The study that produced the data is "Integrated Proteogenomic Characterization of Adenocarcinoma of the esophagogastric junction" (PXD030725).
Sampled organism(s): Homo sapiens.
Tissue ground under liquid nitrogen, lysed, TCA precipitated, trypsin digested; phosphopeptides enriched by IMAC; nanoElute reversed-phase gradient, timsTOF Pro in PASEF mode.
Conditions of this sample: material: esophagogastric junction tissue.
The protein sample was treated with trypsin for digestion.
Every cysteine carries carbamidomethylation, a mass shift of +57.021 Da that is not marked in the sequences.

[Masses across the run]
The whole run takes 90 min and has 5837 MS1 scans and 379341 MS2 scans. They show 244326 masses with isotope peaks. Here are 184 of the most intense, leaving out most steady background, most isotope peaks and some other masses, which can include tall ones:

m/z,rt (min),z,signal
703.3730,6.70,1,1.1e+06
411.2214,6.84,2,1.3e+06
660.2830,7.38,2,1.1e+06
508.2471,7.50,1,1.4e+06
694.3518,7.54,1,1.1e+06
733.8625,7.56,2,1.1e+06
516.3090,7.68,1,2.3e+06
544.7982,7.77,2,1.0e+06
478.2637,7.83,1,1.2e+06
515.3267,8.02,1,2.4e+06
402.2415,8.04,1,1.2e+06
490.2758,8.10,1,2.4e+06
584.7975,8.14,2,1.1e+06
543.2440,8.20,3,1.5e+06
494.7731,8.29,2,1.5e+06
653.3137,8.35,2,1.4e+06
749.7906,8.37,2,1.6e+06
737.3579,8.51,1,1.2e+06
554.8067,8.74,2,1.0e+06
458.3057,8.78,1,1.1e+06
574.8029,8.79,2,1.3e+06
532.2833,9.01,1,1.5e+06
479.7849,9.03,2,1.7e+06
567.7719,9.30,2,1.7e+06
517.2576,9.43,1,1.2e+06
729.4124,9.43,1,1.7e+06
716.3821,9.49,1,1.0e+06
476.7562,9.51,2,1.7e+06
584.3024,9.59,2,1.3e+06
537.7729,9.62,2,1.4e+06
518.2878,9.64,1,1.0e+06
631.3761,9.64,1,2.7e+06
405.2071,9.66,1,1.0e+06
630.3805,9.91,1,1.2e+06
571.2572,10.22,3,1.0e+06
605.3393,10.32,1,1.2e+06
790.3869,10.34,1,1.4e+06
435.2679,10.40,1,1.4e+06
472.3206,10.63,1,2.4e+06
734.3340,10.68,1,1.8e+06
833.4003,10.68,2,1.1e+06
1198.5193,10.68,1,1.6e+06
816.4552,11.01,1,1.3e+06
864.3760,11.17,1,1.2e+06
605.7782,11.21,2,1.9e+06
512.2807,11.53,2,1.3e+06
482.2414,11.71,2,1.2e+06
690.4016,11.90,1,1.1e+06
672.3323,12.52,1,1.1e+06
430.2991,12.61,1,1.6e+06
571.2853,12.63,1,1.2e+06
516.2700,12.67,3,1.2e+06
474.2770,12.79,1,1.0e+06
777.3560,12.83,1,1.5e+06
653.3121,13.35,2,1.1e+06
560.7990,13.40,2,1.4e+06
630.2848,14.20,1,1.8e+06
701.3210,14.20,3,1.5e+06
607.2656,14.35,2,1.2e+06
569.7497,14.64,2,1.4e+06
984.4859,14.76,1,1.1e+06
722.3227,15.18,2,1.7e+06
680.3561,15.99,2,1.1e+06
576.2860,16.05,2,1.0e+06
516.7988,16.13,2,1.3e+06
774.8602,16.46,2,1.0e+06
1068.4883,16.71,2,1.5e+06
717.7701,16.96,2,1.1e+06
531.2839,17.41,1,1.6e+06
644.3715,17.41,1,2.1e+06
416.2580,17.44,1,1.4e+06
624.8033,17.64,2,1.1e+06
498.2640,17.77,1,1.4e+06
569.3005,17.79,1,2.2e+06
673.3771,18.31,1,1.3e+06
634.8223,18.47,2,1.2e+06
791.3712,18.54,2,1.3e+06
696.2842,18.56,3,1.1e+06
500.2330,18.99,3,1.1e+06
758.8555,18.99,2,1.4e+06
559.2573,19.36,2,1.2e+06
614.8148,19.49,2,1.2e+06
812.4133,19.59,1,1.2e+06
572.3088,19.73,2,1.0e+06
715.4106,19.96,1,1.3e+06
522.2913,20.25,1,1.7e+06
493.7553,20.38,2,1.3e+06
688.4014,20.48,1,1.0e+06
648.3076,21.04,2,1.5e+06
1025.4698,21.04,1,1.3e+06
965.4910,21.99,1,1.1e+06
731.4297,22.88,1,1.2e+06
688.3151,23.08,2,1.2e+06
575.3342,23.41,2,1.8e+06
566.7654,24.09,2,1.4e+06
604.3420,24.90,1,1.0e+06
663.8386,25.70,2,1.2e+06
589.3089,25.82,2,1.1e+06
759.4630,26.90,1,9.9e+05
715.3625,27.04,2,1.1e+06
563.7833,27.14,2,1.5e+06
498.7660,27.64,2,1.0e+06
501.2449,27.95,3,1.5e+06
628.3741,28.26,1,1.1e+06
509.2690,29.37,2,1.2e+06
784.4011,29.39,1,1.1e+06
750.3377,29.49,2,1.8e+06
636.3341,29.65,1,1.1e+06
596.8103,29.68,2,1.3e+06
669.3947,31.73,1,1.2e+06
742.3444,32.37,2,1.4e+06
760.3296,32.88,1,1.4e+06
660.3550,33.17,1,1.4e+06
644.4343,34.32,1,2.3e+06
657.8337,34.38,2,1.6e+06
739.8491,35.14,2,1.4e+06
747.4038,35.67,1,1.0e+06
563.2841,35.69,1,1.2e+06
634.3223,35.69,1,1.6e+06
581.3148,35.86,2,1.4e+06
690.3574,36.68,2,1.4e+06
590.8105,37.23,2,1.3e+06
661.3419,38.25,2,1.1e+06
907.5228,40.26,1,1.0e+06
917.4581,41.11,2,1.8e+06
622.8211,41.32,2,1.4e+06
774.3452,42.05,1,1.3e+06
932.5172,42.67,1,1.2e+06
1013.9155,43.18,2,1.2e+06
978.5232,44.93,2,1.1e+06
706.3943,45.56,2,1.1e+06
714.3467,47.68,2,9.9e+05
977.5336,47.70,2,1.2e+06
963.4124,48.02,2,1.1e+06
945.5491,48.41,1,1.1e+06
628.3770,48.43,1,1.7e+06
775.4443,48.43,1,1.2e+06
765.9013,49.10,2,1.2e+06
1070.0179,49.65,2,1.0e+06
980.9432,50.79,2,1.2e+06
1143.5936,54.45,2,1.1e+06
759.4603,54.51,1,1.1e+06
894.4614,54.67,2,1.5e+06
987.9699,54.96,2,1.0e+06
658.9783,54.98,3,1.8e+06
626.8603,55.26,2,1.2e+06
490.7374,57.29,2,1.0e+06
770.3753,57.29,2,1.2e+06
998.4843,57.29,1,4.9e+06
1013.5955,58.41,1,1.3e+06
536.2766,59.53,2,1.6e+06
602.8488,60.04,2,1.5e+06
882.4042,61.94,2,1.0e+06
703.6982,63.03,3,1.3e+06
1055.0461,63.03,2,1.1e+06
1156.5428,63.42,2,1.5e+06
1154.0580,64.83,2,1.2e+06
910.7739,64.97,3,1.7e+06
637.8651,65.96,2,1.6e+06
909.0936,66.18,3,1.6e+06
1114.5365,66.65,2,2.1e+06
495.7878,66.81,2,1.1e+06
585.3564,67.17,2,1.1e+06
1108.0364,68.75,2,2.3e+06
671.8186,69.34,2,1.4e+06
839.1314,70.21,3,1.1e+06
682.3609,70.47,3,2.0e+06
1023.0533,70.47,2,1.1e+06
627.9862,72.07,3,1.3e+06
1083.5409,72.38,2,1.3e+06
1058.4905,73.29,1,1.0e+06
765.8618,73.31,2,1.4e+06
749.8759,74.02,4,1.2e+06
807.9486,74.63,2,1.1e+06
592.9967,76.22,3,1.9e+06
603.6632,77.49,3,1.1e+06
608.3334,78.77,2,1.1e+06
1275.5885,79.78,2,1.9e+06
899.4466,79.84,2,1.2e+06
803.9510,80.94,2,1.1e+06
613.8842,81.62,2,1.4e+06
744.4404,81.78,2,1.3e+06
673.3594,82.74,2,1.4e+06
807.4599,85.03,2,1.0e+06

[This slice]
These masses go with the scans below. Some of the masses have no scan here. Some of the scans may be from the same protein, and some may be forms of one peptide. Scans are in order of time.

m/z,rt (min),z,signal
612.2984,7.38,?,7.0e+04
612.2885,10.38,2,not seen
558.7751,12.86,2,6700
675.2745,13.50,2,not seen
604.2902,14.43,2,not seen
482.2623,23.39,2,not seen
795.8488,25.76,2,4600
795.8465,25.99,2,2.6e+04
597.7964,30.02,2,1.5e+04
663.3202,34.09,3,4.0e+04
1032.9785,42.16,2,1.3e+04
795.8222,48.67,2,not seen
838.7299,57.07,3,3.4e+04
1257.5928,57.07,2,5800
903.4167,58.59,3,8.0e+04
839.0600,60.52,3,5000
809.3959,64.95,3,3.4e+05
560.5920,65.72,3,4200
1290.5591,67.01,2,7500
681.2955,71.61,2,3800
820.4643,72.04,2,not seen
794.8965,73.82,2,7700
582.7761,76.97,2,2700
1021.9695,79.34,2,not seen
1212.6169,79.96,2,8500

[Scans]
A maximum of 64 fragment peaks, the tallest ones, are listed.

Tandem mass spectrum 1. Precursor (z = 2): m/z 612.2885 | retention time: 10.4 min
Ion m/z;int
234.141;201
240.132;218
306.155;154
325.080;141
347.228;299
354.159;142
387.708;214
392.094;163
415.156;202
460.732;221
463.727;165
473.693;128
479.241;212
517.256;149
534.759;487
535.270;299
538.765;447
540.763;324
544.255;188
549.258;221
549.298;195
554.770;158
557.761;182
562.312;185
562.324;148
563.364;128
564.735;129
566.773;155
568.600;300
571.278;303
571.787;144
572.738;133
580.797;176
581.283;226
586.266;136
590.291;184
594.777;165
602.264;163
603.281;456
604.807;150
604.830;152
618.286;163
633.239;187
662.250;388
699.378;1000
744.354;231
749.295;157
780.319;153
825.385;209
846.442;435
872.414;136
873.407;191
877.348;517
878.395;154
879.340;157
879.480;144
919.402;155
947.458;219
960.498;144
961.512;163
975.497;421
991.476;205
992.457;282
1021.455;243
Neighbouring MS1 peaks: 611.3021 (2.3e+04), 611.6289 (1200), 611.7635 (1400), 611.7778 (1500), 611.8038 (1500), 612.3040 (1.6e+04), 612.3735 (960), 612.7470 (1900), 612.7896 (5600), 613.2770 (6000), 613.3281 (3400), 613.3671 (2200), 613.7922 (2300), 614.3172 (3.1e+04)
Interpreted peaks: y6 = 699.378, b7 = 877.348, parent-H2O^2 = 603.281, y9^2 = 538.765, y7 = 846.442, y8 = 975.497, b5 = 662.250, y3 = 347.228, y8-H2O^2 = 479.241, y2 = 234.141, b6 = 749.295, y5 = 562.324
Interpretation: M(ox)TEFHSQISK (99%)
Source protein: Cytoplasmic dynein 1 heavy chain 1 (DYNC1H1, Q14204)

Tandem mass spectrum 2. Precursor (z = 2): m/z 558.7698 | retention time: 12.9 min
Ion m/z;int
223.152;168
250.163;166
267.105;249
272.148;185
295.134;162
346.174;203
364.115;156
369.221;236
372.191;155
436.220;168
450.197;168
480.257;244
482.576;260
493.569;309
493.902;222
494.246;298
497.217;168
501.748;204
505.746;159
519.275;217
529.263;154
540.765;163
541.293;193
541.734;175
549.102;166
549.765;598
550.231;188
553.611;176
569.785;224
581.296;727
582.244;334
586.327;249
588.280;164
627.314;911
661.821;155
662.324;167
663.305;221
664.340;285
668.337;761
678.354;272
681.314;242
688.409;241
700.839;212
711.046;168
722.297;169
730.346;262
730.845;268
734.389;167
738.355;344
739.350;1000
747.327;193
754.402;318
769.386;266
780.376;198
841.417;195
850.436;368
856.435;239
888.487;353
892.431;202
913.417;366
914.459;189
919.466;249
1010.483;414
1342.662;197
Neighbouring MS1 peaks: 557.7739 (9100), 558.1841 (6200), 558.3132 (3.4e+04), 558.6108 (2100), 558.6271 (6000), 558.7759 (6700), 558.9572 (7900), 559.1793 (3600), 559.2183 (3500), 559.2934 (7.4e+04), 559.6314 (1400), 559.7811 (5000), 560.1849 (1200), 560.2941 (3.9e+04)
Interpreted peaks: parent-H2O^2 = 549.765, y8 = 850.436, b5 = 582.244, y9^2 = 494.246, b2 = 267.105, b6 = 681.314, b6-H2O = 663.305, y4 = 436.220
Interpretation: EHIN(deam)SVSAMK (35%)
Source protein: Cytoplasmic dynein 1 heavy chain 1 (DYNC1H1, Q14204), if the peptide is right

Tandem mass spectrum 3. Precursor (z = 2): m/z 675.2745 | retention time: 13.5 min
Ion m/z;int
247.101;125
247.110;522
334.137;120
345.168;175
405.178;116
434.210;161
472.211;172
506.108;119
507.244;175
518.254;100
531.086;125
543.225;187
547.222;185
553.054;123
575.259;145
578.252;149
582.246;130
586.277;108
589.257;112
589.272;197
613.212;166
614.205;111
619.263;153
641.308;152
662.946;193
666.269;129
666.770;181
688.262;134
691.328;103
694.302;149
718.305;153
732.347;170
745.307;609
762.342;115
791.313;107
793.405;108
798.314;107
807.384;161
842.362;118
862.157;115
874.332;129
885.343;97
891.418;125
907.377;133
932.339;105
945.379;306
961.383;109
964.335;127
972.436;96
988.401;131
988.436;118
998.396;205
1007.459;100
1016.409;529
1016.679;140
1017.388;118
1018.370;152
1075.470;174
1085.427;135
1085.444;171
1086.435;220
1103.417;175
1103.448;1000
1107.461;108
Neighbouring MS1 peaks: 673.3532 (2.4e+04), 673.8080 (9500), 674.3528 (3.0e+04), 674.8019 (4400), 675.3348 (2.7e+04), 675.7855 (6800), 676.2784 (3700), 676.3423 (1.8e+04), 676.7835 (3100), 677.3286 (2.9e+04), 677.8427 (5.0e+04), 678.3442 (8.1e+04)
Interpreted peaks: b11 = 1103.448, b7 = 745.307, b10 = 1016.409, y2 = 247.110, b9 = 945.379, b11-NH3 = 1086.435, b10-H2O = 998.396, b11-H2O^2 = 543.225, parent-NH3^2 = 666.770, b11-H2O = 1085.444, parent-H2O^2 = 666.269, b8 = 874.332, y3 = 334.137, y10-H2O = 1017.388, y4 = 405.178, y8 = 791.313
Interpretation: GKEDEGEEAASPM (99%)
Source protein: Cytoplasmic dynein 1 heavy chain 1 (DYNC1H1, Q14204)

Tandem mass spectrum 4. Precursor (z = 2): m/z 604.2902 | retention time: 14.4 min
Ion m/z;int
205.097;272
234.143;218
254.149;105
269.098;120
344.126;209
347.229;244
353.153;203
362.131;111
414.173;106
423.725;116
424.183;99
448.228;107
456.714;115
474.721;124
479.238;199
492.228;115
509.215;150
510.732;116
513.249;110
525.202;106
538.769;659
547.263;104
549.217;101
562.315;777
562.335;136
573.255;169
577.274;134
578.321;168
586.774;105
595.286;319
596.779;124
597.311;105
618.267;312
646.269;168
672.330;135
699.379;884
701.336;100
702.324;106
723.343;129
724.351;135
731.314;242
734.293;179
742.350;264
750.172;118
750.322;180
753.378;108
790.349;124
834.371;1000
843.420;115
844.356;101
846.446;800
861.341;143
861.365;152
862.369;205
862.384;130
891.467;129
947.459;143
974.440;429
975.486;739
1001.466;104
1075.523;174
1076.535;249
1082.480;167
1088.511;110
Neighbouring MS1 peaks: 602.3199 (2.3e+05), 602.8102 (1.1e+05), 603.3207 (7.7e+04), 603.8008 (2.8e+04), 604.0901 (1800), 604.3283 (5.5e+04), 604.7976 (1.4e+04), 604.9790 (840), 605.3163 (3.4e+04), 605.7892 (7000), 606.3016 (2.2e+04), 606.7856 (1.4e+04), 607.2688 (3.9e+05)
Compared with scan 1, this peptide measures about 16.00 Da lighter. The peaks in common include scan 1's y2, y3, y5, y6, y7, y8 and y9^2. Moved by the same mass: that scan's b7 to 861.365.
Interpreted peaks: y6 = 699.379, y7 = 846.446, y5 = 562.315, y8 = 975.486, y9^2 = 538.769, b8 = 974.440, parent-H2O^2 = 595.286, a5 = 618.267, a2 = 205.097, y9 = 1076.535, y3 = 347.229, y2 = 234.143, b3-H2O = 344.126, y8-H2O^2 = 479.238, b5 = 646.269, b7 = 861.365, b4 = 509.215, y7^2 = 423.725
Interpretation: MTEFHSQISK (99%)
Source protein: Cytoplasmic dynein 1 heavy chain 1 (DYNC1H1, Q14204)

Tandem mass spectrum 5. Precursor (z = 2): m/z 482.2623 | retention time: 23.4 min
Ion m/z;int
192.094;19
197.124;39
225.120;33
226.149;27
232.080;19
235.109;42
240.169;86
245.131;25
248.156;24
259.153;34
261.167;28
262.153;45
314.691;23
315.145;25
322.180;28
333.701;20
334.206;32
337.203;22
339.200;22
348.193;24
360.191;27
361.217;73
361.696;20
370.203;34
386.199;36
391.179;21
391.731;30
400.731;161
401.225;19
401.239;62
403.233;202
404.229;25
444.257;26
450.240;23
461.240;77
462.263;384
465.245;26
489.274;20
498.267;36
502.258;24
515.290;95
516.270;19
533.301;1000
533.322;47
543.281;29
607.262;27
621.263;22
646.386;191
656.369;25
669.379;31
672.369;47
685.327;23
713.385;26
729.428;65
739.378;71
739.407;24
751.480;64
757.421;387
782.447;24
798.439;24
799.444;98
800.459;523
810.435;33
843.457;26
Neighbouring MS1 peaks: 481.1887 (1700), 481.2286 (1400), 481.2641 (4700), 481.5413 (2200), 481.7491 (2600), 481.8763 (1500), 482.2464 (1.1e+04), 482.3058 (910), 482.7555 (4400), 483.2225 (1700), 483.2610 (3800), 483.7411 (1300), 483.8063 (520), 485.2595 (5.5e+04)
Interpreted peaks: y5 = 533.301, y8 = 800.459, y4 = 462.263, y6 = 646.386, y8^2 = 400.731, y5-H2O = 515.290, y3 = 361.217, y7 = 729.428, y2 = 262.153, b2 = 235.109, y8-H2O^2 = 391.731, y4-H2O = 444.257, b5 = 502.258, y8-H2O = 782.447, y6-H2O^2 = 314.691, internal AT(-h2o)LA = 339.200, y5-NH3 = 516.270
Interpretation: YAT(-h2o)LATVSR (90%)
Source protein: Cytoplasmic dynein 1 heavy chain 1 (DYNC1H1, Q14204)

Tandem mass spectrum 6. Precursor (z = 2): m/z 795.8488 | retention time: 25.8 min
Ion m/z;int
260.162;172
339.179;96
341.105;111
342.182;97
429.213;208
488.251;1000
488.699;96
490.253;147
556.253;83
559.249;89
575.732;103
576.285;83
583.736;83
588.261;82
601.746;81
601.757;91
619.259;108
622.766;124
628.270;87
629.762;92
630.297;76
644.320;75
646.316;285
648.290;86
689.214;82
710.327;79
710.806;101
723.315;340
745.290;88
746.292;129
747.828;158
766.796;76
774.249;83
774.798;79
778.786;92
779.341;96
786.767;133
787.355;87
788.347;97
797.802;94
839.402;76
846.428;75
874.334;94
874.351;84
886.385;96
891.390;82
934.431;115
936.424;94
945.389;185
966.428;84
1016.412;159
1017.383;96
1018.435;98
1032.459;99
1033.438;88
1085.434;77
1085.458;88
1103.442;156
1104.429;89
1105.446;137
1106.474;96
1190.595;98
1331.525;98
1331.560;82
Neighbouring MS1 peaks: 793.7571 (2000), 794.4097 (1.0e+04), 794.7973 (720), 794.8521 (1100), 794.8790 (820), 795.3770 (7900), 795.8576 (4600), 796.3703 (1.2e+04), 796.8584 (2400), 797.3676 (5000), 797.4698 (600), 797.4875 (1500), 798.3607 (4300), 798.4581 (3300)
Compared with scan 3, the neutral mass is about 241.15 Da heavier. Shared peaks include scan 3's b7, b8, b9, b10 and b11. Moved by the same mass: that scan's y2 to 488.251 (y4 here), y4 to 646.316 (y6 here), y8 to 1032.459 (y10 here).
Interpreted peaks: y4 = 488.251, y6 = 646.316, internal SPML = 429.213, b9 = 945.389, y2 = 260.162, b10 = 1016.412, b11 = 1103.442, y10 = 1032.459, b13 = 1331.525, internal PML = 342.182, b7 = 745.290, b8 = 874.351, b11-H2O = 1085.434
Interpretation: GKEDEGEEAASPMLQ (99%)
Source protein: Cytoplasmic dynein 1 heavy chain 1 (DYNC1H1, Q14204)

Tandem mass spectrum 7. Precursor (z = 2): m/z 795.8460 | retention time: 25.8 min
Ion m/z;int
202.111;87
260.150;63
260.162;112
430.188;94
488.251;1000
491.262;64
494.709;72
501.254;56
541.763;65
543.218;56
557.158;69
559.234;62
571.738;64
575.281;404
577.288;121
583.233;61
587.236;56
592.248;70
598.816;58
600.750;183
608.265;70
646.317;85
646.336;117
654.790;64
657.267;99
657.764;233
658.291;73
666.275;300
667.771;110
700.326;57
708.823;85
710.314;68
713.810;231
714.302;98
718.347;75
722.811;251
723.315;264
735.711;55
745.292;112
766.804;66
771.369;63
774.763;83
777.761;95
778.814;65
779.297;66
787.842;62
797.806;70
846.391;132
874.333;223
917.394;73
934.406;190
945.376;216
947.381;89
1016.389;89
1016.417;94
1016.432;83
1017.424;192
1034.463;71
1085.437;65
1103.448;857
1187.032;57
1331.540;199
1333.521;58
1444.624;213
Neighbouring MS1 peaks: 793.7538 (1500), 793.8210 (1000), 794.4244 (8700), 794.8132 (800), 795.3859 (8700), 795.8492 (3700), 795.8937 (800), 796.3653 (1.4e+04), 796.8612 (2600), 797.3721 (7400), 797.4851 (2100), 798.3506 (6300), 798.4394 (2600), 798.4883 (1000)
The same precursor as scan 6 and at about the same time. The peaks in common include that scan's b8, b9, b10, b11, b13, y2, y4 and y6.
Interpreted peaks: y4 = 488.251, b11 = 1103.448, y5 = 575.281, b13^2 = 666.275, b14^2 M+1 = 723.315, b14^2 = 722.811, b13-NH3^2 = 657.764, b14-H2O^2 = 713.810, b8 = 874.333, b9 = 945.376, b14 = 1444.624, b13 = 1331.540, b12^2 = 600.750, y8 = 846.391, y2 = 260.162, b7 = 745.292, b13-H2O^2 = 657.267, b14-NH3^2 = 714.302, b4 = 430.188, b10 = 1016.417, y6 = 646.317, b12-NH3^2 = 592.248, b11-H2O = 1085.437, b5 = 559.234, y7-NH3 = 700.326, b11-H2O^2 = 543.218
Interpretation: GKEDEGEEAASPMLQ (99%)
Source protein: Cytoplasmic dynein 1 heavy chain 1 (DYNC1H1, Q14204)

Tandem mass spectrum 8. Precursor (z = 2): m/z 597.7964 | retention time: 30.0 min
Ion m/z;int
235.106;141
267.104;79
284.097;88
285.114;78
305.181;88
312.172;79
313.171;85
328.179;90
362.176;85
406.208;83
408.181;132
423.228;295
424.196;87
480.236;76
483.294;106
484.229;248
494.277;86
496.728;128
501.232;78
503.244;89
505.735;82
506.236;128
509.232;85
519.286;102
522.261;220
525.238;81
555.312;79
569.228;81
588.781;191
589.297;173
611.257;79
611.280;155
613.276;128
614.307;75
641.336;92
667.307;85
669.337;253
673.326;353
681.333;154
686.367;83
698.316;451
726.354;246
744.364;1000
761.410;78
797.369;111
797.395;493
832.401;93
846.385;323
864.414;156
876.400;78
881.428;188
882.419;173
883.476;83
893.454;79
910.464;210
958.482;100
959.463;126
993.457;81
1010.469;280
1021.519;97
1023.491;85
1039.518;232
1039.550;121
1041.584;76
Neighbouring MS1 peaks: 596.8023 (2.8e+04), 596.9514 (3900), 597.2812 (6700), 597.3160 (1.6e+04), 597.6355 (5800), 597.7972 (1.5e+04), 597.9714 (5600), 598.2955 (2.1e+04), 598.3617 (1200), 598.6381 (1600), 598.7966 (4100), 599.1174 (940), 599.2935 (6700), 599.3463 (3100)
Interpreted peaks: y6 = 744.364, b7 = 797.395, y5 = 673.326, y8 = 1010.469, b6 = 669.337, internal HAFQ = 484.229, y6-H2O = 726.354, b9 = 1039.518, b5 = 522.261, b8 = 910.464, y7 = 881.428, parent-NH3^2 = 589.297, y7-NH3 = 864.414, y8-H2O^2 = 496.728, b9-H2O = 1021.519, a6 = 641.336, y4-NH3 = 509.232, y8^2 = 505.735, y8-NH3 = 993.457, y2-H2O = 267.104, b8-NH3 = 893.454, y2 = 285.114
Interpretation: ALEHAFQLEH (99%)
Source protein: Cytoplasmic dynein 1 heavy chain 1 (DYNC1H1, Q14204)

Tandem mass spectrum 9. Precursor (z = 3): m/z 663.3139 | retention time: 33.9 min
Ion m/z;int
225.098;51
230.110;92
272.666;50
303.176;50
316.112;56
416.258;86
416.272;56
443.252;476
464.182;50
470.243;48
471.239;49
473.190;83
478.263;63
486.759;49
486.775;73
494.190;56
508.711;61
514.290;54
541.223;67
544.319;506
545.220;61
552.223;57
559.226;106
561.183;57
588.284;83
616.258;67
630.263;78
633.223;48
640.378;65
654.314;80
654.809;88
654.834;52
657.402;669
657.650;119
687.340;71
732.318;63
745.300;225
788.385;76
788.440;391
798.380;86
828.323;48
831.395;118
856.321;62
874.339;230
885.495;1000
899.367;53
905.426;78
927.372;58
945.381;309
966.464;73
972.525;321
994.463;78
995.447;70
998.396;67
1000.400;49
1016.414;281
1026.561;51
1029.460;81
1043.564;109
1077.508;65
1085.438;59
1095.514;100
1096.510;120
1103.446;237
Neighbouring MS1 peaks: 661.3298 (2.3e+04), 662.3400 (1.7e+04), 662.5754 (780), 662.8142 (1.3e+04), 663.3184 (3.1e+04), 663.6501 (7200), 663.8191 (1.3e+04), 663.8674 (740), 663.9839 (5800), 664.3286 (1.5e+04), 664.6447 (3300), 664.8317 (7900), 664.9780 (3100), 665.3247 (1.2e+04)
Relative to scan 6, the neutral mass is about 397.24 Da heavier. The peaks in common include scan 6's b7, b8, b9, b10 and b11. Moved by the same mass: scan 6's y2 to 657.402 (y5 here), y4 to 885.495 (y7 here), y6 to 1043.564 (y9 here).
Interpreted peaks: y7 = 885.495, y5 = 657.402, y4 = 544.319, y7^2 = 443.252, y6 = 788.440, y8 = 972.525, b9 = 945.381, b10 = 1016.414, b11 = 1103.446, b8 = 874.339, b7 = 745.300, parent-NH3^3 = 657.650, y9 = 1043.564, b5 = 559.226, y3 = 416.258, b9^2 = 473.190, b6 = 616.258, b10-H2O = 998.396, b5-H2O = 541.223, y5-NH3 = 640.378, b8-H2O = 856.321, b10^2 = 508.711, b11-H2O = 1085.438, b9-H2O = 927.372, b11^2 = 552.223, internal EGE = 316.112, y4^2 = 272.666, y2 = 303.176, b9-H2O^2 = 464.182, internal PMLQ = 470.243
Interpretation: GKEDEGEEAASPMLQIQR (99%)
Source protein: Cytoplasmic dynein 1 heavy chain 1 (DYNC1H1, Q14204)

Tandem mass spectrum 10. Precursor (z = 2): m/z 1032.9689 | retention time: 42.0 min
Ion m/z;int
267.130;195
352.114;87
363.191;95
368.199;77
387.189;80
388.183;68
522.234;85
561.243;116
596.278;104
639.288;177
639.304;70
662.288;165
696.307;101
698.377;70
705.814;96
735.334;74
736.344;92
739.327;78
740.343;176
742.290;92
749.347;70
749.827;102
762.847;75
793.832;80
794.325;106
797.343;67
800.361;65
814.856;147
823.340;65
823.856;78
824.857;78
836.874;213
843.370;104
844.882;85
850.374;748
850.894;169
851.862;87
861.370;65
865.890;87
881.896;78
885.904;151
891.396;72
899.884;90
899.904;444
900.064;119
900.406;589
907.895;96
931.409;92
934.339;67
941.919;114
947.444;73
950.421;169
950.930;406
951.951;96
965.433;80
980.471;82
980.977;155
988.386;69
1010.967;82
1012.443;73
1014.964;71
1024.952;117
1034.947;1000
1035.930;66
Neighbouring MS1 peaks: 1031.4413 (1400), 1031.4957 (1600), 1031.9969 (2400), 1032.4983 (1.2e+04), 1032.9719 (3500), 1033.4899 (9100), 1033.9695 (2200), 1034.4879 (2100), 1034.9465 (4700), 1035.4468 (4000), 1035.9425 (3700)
Interpreted peaks: b16^2 = 850.374, b17^2 M+1 = 900.406, b17^2 = 899.904, y2 = 267.130, y7 = 740.343, b18^2 = 950.421, b15^2 = 814.856, b18-NH3^2 = 941.919, internal VDTA = 387.189, b17-NH3^2 = 891.396, y6 = 639.304
Interpretation: QELEQHSVDTASTSDAVTF (60%)
Source protein: Cytoplasmic dynein 1 heavy chain 1 (DYNC1H1, Q14204), if the peptide is right

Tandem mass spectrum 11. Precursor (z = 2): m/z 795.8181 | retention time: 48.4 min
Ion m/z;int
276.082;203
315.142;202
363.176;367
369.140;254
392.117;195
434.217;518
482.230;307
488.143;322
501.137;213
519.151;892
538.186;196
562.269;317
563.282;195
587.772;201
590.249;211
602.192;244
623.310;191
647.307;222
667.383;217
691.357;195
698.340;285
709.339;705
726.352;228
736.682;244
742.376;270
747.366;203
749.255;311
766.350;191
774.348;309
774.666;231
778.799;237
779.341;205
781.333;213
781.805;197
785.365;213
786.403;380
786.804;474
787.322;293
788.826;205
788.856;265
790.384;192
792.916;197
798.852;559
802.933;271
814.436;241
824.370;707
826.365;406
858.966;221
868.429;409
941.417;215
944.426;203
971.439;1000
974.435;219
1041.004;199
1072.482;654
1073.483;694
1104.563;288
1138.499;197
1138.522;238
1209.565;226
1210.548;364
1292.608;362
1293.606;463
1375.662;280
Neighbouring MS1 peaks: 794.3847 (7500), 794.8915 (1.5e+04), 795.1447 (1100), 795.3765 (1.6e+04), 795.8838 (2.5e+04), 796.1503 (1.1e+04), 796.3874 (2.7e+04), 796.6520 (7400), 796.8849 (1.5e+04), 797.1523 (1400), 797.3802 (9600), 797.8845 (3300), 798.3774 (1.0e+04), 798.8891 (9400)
Interpreted peaks: y8 = 971.439, b4 = 519.151, y7 = 824.370, y6 = 709.339, y9 M+1 = 1073.483, y9 = 1072.482, y4 = 434.217, parent-H2O^2 = 786.804, y3 = 363.176, y5 = 562.269, b6-H2O = 749.255, b5-H2O = 602.192, b4-H2O = 501.137
Interpretation: NCDETFDFQAMGR (99%)
Source protein: Cytoplasmic dynein 1 heavy chain 1 (DYNC1H1, Q14204)

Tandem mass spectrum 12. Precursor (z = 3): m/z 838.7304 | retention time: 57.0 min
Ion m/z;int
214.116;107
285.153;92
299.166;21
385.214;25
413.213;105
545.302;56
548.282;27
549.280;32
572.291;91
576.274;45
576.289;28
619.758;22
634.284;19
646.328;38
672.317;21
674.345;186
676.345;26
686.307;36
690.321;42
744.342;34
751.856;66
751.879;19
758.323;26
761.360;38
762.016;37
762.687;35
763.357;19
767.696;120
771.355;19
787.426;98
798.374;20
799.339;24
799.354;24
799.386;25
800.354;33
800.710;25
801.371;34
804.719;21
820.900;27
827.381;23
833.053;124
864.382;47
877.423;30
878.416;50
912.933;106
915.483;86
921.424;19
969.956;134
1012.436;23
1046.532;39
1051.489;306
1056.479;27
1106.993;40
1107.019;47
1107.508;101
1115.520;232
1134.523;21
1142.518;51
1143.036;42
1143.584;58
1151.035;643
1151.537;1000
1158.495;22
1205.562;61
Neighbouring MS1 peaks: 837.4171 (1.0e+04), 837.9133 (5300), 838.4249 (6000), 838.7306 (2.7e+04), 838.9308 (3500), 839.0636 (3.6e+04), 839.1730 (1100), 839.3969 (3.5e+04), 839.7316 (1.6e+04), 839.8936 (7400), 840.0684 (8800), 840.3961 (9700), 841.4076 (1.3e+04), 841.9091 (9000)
Interpreted peaks: y19^2 M+1 = 1151.537, y19^2 = 1151.035, y17^2 = 1051.489, y18^2 = 1115.520, y5 = 674.345, y16^2 = 969.956, parent-NH3^3 = 833.053, y19^3 = 767.696, b2 = 214.116, y15^2 = 912.933, b4 = 413.213, y6 = 787.426, b3 = 285.153, y9^2 = 572.291, y7 = 915.483, y9 = 1143.584, y4 = 545.302, y19-NH3^2 = 1142.518, y18-NH3^2 = 1107.019, b15^2 = 864.382, b5 = 576.274, b6 = 690.321, y8 = 1046.532, b7 = 761.360, b12^2 = 686.307, b7-NH3 = 744.342, b14^2 = 800.354, y14^2 = 877.423, a5 = 548.282, y6-H2O^2 = 385.214, b6-H2O = 672.317, y12^2 = 751.879
Interpretation: NVAQYNANHPDFPMQIEQLER (99%)
Source protein: Cytoplasmic dynein 1 heavy chain 1 (DYNC1H1, Q14204)

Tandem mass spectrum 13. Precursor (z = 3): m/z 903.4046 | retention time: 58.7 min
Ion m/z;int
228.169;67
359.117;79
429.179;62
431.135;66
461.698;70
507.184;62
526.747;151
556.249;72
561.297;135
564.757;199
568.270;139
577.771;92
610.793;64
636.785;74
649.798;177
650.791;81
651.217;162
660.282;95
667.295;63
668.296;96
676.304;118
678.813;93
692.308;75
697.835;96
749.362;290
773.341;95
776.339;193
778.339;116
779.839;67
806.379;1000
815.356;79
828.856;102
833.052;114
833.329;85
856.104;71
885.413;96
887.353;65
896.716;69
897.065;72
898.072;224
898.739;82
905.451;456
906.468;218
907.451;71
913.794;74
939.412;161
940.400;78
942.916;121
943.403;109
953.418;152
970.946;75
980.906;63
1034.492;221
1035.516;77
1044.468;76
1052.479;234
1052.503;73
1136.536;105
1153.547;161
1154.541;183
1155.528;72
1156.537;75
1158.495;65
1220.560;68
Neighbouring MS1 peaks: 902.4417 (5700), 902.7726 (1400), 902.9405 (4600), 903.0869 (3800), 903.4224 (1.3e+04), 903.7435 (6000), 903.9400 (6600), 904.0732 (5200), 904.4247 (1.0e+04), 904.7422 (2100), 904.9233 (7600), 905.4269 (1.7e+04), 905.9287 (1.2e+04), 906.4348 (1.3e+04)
Interpreted peaks: y7 = 806.379, y8 = 905.451, y6 = 749.362, b8 = 1052.479, y9 = 1034.492, b6 = 776.339, b9 M+1 = 1154.541, b10-H2O^2 = 649.798, b9 = 1153.547, b7 = 939.412, b8^2 = 526.747, b9-H2O^2 = 568.270, y4 = 561.297, b16-H2O^2 = 942.916, y14^2 = 778.339, b16-NH3^2 = 943.403, y15^2 = 828.856, y16^2 = 885.413, y12^2 = 668.296, b13^2 = 773.341, b11-NH3^2 = 678.813, internal GDGE = 359.117, b7-NH3^2 = 461.698, y11 = 1220.560, b2 = 228.169, b20-H2O^2 = 1158.495, y11^2 = 610.793
Interpretation: KVCQEMYLTYGDGEEVGGMWVEK (99%)
Source protein: Cytoplasmic dynein 1 heavy chain 1 (DYNC1H1, Q14204)

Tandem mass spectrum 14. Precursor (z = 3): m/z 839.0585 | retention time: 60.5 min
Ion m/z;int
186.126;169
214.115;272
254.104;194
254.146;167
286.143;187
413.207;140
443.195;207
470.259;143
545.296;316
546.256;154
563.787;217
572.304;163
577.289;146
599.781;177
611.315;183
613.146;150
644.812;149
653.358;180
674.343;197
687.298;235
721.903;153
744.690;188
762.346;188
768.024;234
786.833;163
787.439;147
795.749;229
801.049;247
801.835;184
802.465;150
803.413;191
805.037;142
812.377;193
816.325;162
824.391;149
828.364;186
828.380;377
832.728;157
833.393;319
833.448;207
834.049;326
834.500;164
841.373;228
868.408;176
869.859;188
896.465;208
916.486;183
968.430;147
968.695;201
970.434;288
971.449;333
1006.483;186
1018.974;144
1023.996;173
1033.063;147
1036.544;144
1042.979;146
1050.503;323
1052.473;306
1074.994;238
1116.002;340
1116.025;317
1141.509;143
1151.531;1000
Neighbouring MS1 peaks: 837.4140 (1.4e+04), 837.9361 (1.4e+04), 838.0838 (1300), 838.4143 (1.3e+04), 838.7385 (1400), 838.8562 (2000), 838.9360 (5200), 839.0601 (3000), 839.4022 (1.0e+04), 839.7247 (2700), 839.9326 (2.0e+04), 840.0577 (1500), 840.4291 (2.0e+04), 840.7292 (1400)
Interpreted peaks: y19^2 = 1151.531, y18^2 = 1116.002, parent-NH3^3 = 833.393, y4 = 545.296, y16^2 = 970.434, b2 = 214.115, y9-NH3^2 = 563.787, y5 = 674.343, y2-H2O = 286.143, a2 = 186.126, y9^2 = 572.304, y6 = 787.439, y17-H2O^2 = 1042.979, b4 = 413.207
Interpretation: NVAQYNAN(deam)HPDFPMQIEQLER (30%); alternatively NVAQYN(deam)ANHPDFPMQIEQLER (15%)
The peaks do not settle the modification site.
Source protein: Cytoplasmic dynein 1 heavy chain 1 (DYNC1H1, Q14204), if the peptide is right

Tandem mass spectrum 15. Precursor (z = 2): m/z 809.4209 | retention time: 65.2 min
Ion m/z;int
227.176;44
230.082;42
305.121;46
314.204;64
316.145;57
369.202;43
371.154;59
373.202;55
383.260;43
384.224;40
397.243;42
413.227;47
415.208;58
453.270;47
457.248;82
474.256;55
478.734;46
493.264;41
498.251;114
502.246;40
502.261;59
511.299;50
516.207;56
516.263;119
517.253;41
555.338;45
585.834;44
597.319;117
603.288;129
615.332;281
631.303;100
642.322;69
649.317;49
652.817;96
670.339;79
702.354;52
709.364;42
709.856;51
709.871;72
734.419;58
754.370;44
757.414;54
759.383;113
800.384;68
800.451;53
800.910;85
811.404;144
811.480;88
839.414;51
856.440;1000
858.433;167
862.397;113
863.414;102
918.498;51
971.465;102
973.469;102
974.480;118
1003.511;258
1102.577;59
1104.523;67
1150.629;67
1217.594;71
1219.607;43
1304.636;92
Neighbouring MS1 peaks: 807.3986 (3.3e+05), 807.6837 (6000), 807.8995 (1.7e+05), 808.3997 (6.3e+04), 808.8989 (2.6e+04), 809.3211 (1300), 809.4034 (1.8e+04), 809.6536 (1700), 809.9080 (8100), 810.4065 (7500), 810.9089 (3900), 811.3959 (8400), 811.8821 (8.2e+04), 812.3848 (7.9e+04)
Interpreted peaks: y7 = 856.440, b6 = 615.332, y8 = 1003.511, y4 = 603.288, b5 = 516.263, b6-H2O = 597.319, b5-H2O = 498.251, y6 = 759.383, y11^2 = 652.817, y11 = 1304.636, parent-NH3^2 = 800.910, y12^2 M+1 = 709.871, y10 = 1217.594, b3 = 314.204, y8^2 = 502.261, y9 = 1102.577, y5 = 702.354, y7-NH3 = 839.414, internal LL = 227.176, y12^2 = 709.364
Interpretation: SLLSDVFPGVQYHR (99%)
Source protein: Cytoplasmic dynein 1 heavy chain 1 (DYNC1H1, Q14204)

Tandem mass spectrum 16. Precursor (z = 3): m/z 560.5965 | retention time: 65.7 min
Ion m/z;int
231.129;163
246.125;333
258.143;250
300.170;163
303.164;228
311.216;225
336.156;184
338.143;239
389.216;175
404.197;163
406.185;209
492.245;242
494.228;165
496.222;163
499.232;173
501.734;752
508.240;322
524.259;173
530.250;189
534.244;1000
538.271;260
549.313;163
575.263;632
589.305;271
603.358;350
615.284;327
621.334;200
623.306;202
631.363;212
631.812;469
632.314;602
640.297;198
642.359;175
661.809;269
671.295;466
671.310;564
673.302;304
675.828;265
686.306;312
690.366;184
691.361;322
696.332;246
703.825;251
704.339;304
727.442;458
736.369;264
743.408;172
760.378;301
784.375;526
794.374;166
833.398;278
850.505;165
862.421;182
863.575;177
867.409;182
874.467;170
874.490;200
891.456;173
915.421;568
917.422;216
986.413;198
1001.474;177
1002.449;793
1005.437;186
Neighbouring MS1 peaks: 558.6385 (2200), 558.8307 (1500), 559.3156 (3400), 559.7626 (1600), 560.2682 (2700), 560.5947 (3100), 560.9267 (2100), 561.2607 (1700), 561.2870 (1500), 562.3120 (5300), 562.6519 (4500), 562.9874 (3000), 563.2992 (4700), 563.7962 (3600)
Interpreted peaks: y4 = 534.244, y8 = 1002.449, y8^2 = 501.734, y9^2 = 575.263, y10^2 M+1 = 632.314, y7 = 915.421, y5 = 671.310, y6 = 784.375, y10^2 = 631.812, a2 = 246.125, y13^2 = 760.378, y12^2 = 703.825, internal LGS = 258.143, y3 = 406.185, y10-NH3^2 = 623.306, y5^2 = 336.156
Interpretation: CLGSLFSMLHQACR (99%)
Source protein: Cytoplasmic dynein 1 heavy chain 1 (DYNC1H1, Q14204)

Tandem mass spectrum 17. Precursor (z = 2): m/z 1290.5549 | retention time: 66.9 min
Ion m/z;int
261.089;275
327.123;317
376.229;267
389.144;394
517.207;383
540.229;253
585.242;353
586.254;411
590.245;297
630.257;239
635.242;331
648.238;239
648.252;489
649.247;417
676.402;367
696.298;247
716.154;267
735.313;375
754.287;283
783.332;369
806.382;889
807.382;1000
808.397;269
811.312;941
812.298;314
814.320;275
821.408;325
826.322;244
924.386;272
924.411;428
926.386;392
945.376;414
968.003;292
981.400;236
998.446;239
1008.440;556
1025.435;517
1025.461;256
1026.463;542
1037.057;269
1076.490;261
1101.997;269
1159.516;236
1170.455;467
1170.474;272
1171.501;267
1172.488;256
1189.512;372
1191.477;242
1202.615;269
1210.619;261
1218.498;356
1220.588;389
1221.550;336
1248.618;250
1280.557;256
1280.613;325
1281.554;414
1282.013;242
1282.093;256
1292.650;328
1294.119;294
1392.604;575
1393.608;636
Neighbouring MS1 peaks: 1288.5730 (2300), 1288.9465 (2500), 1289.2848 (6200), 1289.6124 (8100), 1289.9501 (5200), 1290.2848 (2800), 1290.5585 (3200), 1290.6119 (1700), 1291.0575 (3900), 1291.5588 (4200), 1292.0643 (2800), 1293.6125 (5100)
Relative to scan 13, the neutral mass is about 128.10 Da lighter. Recurring here: scan 13's y7. Shifted by that mass: that scan's b6 to 648.252 (b5 here), b7 to 811.312 (b6 here), b8 to 924.386 (b7 here), b9 to 1025.435 (b8 here).
Interpreted peaks: b6 = 811.312, y7 = 806.382, y13 M+1 = 1393.608, y13 = 1392.604, b8 = 1025.435, b5 = 648.252, parent-H2O^2 = 1281.554, internal QEM = 389.144, b4 = 517.207, b7 = 924.386, b9-H2O = 1170.474
Interpretation: VCQEMYLTYGDGEEVGGMWVEK (90%)
Source protein: Cytoplasmic dynein 1 heavy chain 1 (DYNC1H1, Q14204)

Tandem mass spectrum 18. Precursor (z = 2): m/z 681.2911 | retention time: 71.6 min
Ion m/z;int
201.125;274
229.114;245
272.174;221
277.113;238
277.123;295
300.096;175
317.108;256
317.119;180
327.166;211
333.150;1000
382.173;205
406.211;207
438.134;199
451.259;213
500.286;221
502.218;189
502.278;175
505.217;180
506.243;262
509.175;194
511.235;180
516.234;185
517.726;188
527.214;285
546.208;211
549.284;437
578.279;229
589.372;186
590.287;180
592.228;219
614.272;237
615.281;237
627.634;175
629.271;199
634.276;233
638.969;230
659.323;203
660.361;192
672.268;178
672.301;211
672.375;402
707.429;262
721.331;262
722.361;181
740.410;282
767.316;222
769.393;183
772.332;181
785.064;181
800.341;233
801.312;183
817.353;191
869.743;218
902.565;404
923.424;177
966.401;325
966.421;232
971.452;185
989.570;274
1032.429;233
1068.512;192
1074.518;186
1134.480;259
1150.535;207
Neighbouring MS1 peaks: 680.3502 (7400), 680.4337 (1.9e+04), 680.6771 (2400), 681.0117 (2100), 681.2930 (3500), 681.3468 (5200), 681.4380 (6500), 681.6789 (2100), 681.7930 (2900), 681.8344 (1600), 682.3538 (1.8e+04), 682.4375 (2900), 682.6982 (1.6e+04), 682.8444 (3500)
Interpreted peaks: b3 = 333.150, y2-H2O = 277.123, y4 = 527.214, b7 = 721.331, b9 = 966.421, y7-H2O = 767.316, parent-H2O^2 = 672.301, b8-H2O = 817.353
Interpretation: FGQMLGSNMTEF (50%)
Source protein: Cytoplasmic dynein 1 heavy chain 1 (DYNC1H1, Q14204), if the peptide is right

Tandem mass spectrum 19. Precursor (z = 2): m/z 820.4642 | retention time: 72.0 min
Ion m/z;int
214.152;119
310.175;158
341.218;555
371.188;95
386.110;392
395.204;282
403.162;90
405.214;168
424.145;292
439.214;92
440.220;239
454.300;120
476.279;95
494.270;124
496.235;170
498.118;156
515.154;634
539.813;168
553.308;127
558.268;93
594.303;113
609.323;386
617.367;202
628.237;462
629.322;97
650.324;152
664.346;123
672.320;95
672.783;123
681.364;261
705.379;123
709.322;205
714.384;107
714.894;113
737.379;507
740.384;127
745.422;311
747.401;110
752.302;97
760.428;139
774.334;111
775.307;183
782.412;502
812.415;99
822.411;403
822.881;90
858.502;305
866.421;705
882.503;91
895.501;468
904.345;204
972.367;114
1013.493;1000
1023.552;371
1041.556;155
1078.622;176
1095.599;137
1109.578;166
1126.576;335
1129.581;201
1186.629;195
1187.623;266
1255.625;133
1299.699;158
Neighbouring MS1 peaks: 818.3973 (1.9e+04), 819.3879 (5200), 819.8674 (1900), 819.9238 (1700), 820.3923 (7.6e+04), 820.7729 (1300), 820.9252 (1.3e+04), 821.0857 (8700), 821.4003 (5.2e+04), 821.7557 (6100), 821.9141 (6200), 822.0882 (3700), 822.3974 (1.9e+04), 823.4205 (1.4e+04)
Interpreted peaks: b3 = 341.218, y7 = 782.412, y8 = 895.501, y9 = 1023.552, b6 = 745.422, b7 = 858.502, y10 M+1 = 1187.623, y6 = 681.364, y4 = 440.220, b5 = 617.367, y10 = 1186.629, internal QLY = 405.214, y11 = 1299.699, y5 = 553.308, y6-NH3 = 664.346, y12-H2O^2 = 705.379, b4 = 454.300, y12^2 = 714.384
Interpretation: VLQLYQITQINHGL (99%)
Source protein: Cytoplasmic dynein 1 heavy chain 1 (DYNC1H1, Q14204)

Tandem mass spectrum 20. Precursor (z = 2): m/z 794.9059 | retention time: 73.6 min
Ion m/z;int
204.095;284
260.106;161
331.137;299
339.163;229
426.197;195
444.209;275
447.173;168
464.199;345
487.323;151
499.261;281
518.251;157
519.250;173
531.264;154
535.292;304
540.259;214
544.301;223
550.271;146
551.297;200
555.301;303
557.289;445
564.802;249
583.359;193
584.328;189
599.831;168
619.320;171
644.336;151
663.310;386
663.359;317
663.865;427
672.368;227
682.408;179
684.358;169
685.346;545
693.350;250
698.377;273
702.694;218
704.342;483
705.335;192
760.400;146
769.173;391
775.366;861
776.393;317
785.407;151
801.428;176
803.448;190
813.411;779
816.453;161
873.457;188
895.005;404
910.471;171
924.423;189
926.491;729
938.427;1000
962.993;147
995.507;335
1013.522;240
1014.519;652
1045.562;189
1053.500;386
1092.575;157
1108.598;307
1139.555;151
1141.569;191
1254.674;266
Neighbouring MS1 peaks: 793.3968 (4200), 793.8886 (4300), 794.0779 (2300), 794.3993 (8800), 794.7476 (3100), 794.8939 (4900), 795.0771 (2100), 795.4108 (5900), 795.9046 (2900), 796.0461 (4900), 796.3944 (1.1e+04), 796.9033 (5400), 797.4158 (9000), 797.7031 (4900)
Interpreted peaks: b7 = 813.411, b8 = 926.491, b6 = 685.346, b5 = 557.289, y6 = 663.310, b9-H2O = 995.507, y7 = 776.393, b10-H2O = 1108.598, y2 = 204.095, b4 = 444.209, b11 = 1254.674, b9 = 1013.522, b5-NH3 = 540.259, b4-H2O = 426.197, a7 = 785.407
Interpretation: QTDVLQQLSIQMAN (99%)
Source protein: Cytoplasmic dynein 1 heavy chain 1 (DYNC1H1, Q14204)

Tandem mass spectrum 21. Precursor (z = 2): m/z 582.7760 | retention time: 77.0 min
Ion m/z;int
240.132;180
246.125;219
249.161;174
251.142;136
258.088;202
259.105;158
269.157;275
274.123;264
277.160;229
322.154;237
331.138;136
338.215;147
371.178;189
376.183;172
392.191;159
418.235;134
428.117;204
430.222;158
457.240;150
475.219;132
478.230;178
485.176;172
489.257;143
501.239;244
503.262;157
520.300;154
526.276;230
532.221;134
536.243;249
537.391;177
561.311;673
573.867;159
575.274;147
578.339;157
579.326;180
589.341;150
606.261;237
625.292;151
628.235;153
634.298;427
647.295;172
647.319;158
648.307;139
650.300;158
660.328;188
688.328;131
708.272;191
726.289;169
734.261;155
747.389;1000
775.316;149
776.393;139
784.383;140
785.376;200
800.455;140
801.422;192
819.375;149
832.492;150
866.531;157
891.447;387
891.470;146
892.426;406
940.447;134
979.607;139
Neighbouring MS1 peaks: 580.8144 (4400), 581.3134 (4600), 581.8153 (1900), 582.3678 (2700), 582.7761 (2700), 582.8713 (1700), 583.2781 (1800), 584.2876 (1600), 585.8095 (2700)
Interpreted peaks: y6 = 747.389, y5 = 634.298, y8 = 891.447, y2 = 269.157, b2 = 274.123, a2 = 246.125, b6-H2O = 660.328, b3 = 331.138
Interpretation: CLGSLFSMLH (95%)
Source protein: Cytoplasmic dynein 1 heavy chain 1 (DYNC1H1, Q14204)

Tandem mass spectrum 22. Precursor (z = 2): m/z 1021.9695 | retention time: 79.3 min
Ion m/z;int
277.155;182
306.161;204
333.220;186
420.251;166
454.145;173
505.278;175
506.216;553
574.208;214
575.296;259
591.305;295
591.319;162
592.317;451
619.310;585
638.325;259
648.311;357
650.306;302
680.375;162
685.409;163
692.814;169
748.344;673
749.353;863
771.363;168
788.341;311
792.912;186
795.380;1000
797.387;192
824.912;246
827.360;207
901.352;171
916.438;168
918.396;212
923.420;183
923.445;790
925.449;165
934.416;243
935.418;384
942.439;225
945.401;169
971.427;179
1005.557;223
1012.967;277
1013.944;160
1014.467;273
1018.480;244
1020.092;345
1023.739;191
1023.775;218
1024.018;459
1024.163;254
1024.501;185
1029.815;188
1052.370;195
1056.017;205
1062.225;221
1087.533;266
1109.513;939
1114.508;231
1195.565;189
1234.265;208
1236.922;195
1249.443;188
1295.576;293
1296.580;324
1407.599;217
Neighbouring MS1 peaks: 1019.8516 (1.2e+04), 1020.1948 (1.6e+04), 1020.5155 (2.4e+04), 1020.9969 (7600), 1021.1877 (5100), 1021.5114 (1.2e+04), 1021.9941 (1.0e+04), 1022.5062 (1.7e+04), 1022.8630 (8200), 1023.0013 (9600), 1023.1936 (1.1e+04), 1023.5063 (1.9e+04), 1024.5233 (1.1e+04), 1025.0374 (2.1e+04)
Interpreted peaks: y6 = 795.380, y9 = 1109.513, y8 = 923.445, b6 = 748.344, b5 = 619.310, b4 = 506.216, y5 = 648.311, y11 M+1 = 1296.580, b7-NH3 = 788.341, y11 = 1295.576, parent-H2O^2 = 1012.967, b8 = 934.416, y12-NH3 = 1407.599, y2 = 306.161, b2 = 277.155
Interpretation: YIDNIEGEWGAFNDIMR (99%)
Source protein: Cytoplasmic dynein 1 heavy chain 1 (DYNC1H1, Q14204)

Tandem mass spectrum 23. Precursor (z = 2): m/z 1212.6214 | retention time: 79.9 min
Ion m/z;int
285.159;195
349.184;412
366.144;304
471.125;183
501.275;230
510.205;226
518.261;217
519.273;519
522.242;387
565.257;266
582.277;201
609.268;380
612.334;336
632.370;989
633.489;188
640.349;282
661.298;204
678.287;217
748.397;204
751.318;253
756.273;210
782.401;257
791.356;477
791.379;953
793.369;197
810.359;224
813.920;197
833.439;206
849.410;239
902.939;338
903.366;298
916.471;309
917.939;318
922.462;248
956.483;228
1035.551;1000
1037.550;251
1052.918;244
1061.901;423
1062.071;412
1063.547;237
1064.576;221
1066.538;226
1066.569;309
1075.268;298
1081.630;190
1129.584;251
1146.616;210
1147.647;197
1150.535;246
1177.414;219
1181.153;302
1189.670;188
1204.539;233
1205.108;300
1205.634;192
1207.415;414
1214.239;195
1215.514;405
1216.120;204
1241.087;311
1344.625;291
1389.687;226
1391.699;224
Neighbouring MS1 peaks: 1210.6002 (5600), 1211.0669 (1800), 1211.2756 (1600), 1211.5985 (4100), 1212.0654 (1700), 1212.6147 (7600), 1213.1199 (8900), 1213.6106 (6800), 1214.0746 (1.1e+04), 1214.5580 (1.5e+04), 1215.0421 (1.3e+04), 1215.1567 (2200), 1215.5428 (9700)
Interpreted peaks: b10 = 1035.551, y6 = 632.370, b8-H2O = 791.379, y3 = 349.184, b5 = 522.242, b6 = 609.268, b3 = 366.144, y11-NH3 = 1129.584, b9 = 922.462, y5-H2O = 501.275, y13 = 1389.687, b7-H2O = 678.287, y11 = 1146.616
Interpretation: M(ox)FAGVSSIILNEDNSVVLGISSR (90%)
Source protein: Cytoplasmic dynein 1 heavy chain 1 (DYNC1H1, Q14204)

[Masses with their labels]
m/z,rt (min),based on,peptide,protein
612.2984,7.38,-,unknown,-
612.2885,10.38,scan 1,M(ox)TEFHSQISK,DYNC1H1
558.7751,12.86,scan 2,EHIN(deam)SVSAMK (only a guess),"DYNC1H1, if the peptide is right"
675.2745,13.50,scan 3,GKEDEGEEAASPM,DYNC1H1
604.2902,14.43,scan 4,MTEFHSQISK,DYNC1H1
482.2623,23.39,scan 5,YAT(-h2o)LATVSR,DYNC1H1
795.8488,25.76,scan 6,GKEDEGEEAASPMLQ,DYNC1H1
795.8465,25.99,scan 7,GKEDEGEEAASPMLQ,DYNC1H1
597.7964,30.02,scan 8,ALEHAFQLEH,DYNC1H1
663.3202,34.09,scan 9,GKEDEGEEAASPMLQIQR,DYNC1H1
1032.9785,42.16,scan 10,QELEQHSVDTASTSDAVTF (uncertain),"DYNC1H1, if the peptide is right"
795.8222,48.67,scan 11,NCDETFDFQAMGR,DYNC1H1
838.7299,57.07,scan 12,NVAQYNANHPDFPMQIEQLER,DYNC1H1
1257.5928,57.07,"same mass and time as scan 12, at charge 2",NVAQYNANHPDFPMQIEQLER,DYNC1H1
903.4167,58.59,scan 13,KVCQEMYLTYGDGEEVGGMWVEK,DYNC1H1
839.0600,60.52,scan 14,NVAQYNAN(deam)HPDFPMQIEQLER (only a guess),"DYNC1H1, if the peptide is right"
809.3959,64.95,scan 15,SLLSDVFPGVQYHR,DYNC1H1
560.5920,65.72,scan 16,CLGSLFSMLHQACR,DYNC1H1
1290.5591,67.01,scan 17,VCQEMYLTYGDGEEVGGMWVEK,DYNC1H1
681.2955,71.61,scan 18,FGQMLGSNMTEF (uncertain),"DYNC1H1, if the peptide is right"
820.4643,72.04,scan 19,VLQLYQITQINHGL,DYNC1H1
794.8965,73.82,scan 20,QTDVLQQLSIQMAN,DYNC1H1
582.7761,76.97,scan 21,CLGSLFSMLH,DYNC1H1
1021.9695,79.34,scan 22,YIDNIEGEWGAFNDIMR,DYNC1H1
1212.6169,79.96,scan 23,M(ox)FAGVSSIILNEDNSVVLGISSR,DYNC1H1

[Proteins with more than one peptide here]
- Scans 1, 3, 4, 5, 6, 7, 8, 9, 11, 12, 13, 15, 16, 17, 19, 20, 21, 22 and 23: 17 peptides of Cytoplasmic dynein 1 heavy chain 1 (DYNC1H1, Q14204). These scans cover residues 1139-1148, 1210-1226, 1657-1679, 1850-1863, 1931-1943, 2159-2172, 2184-2220, 2350-2358, 2400-2417, 2436-2445 and 2454-2488 of its 4646 residues. Scans 2, 10, 14 and 18 may belong here too.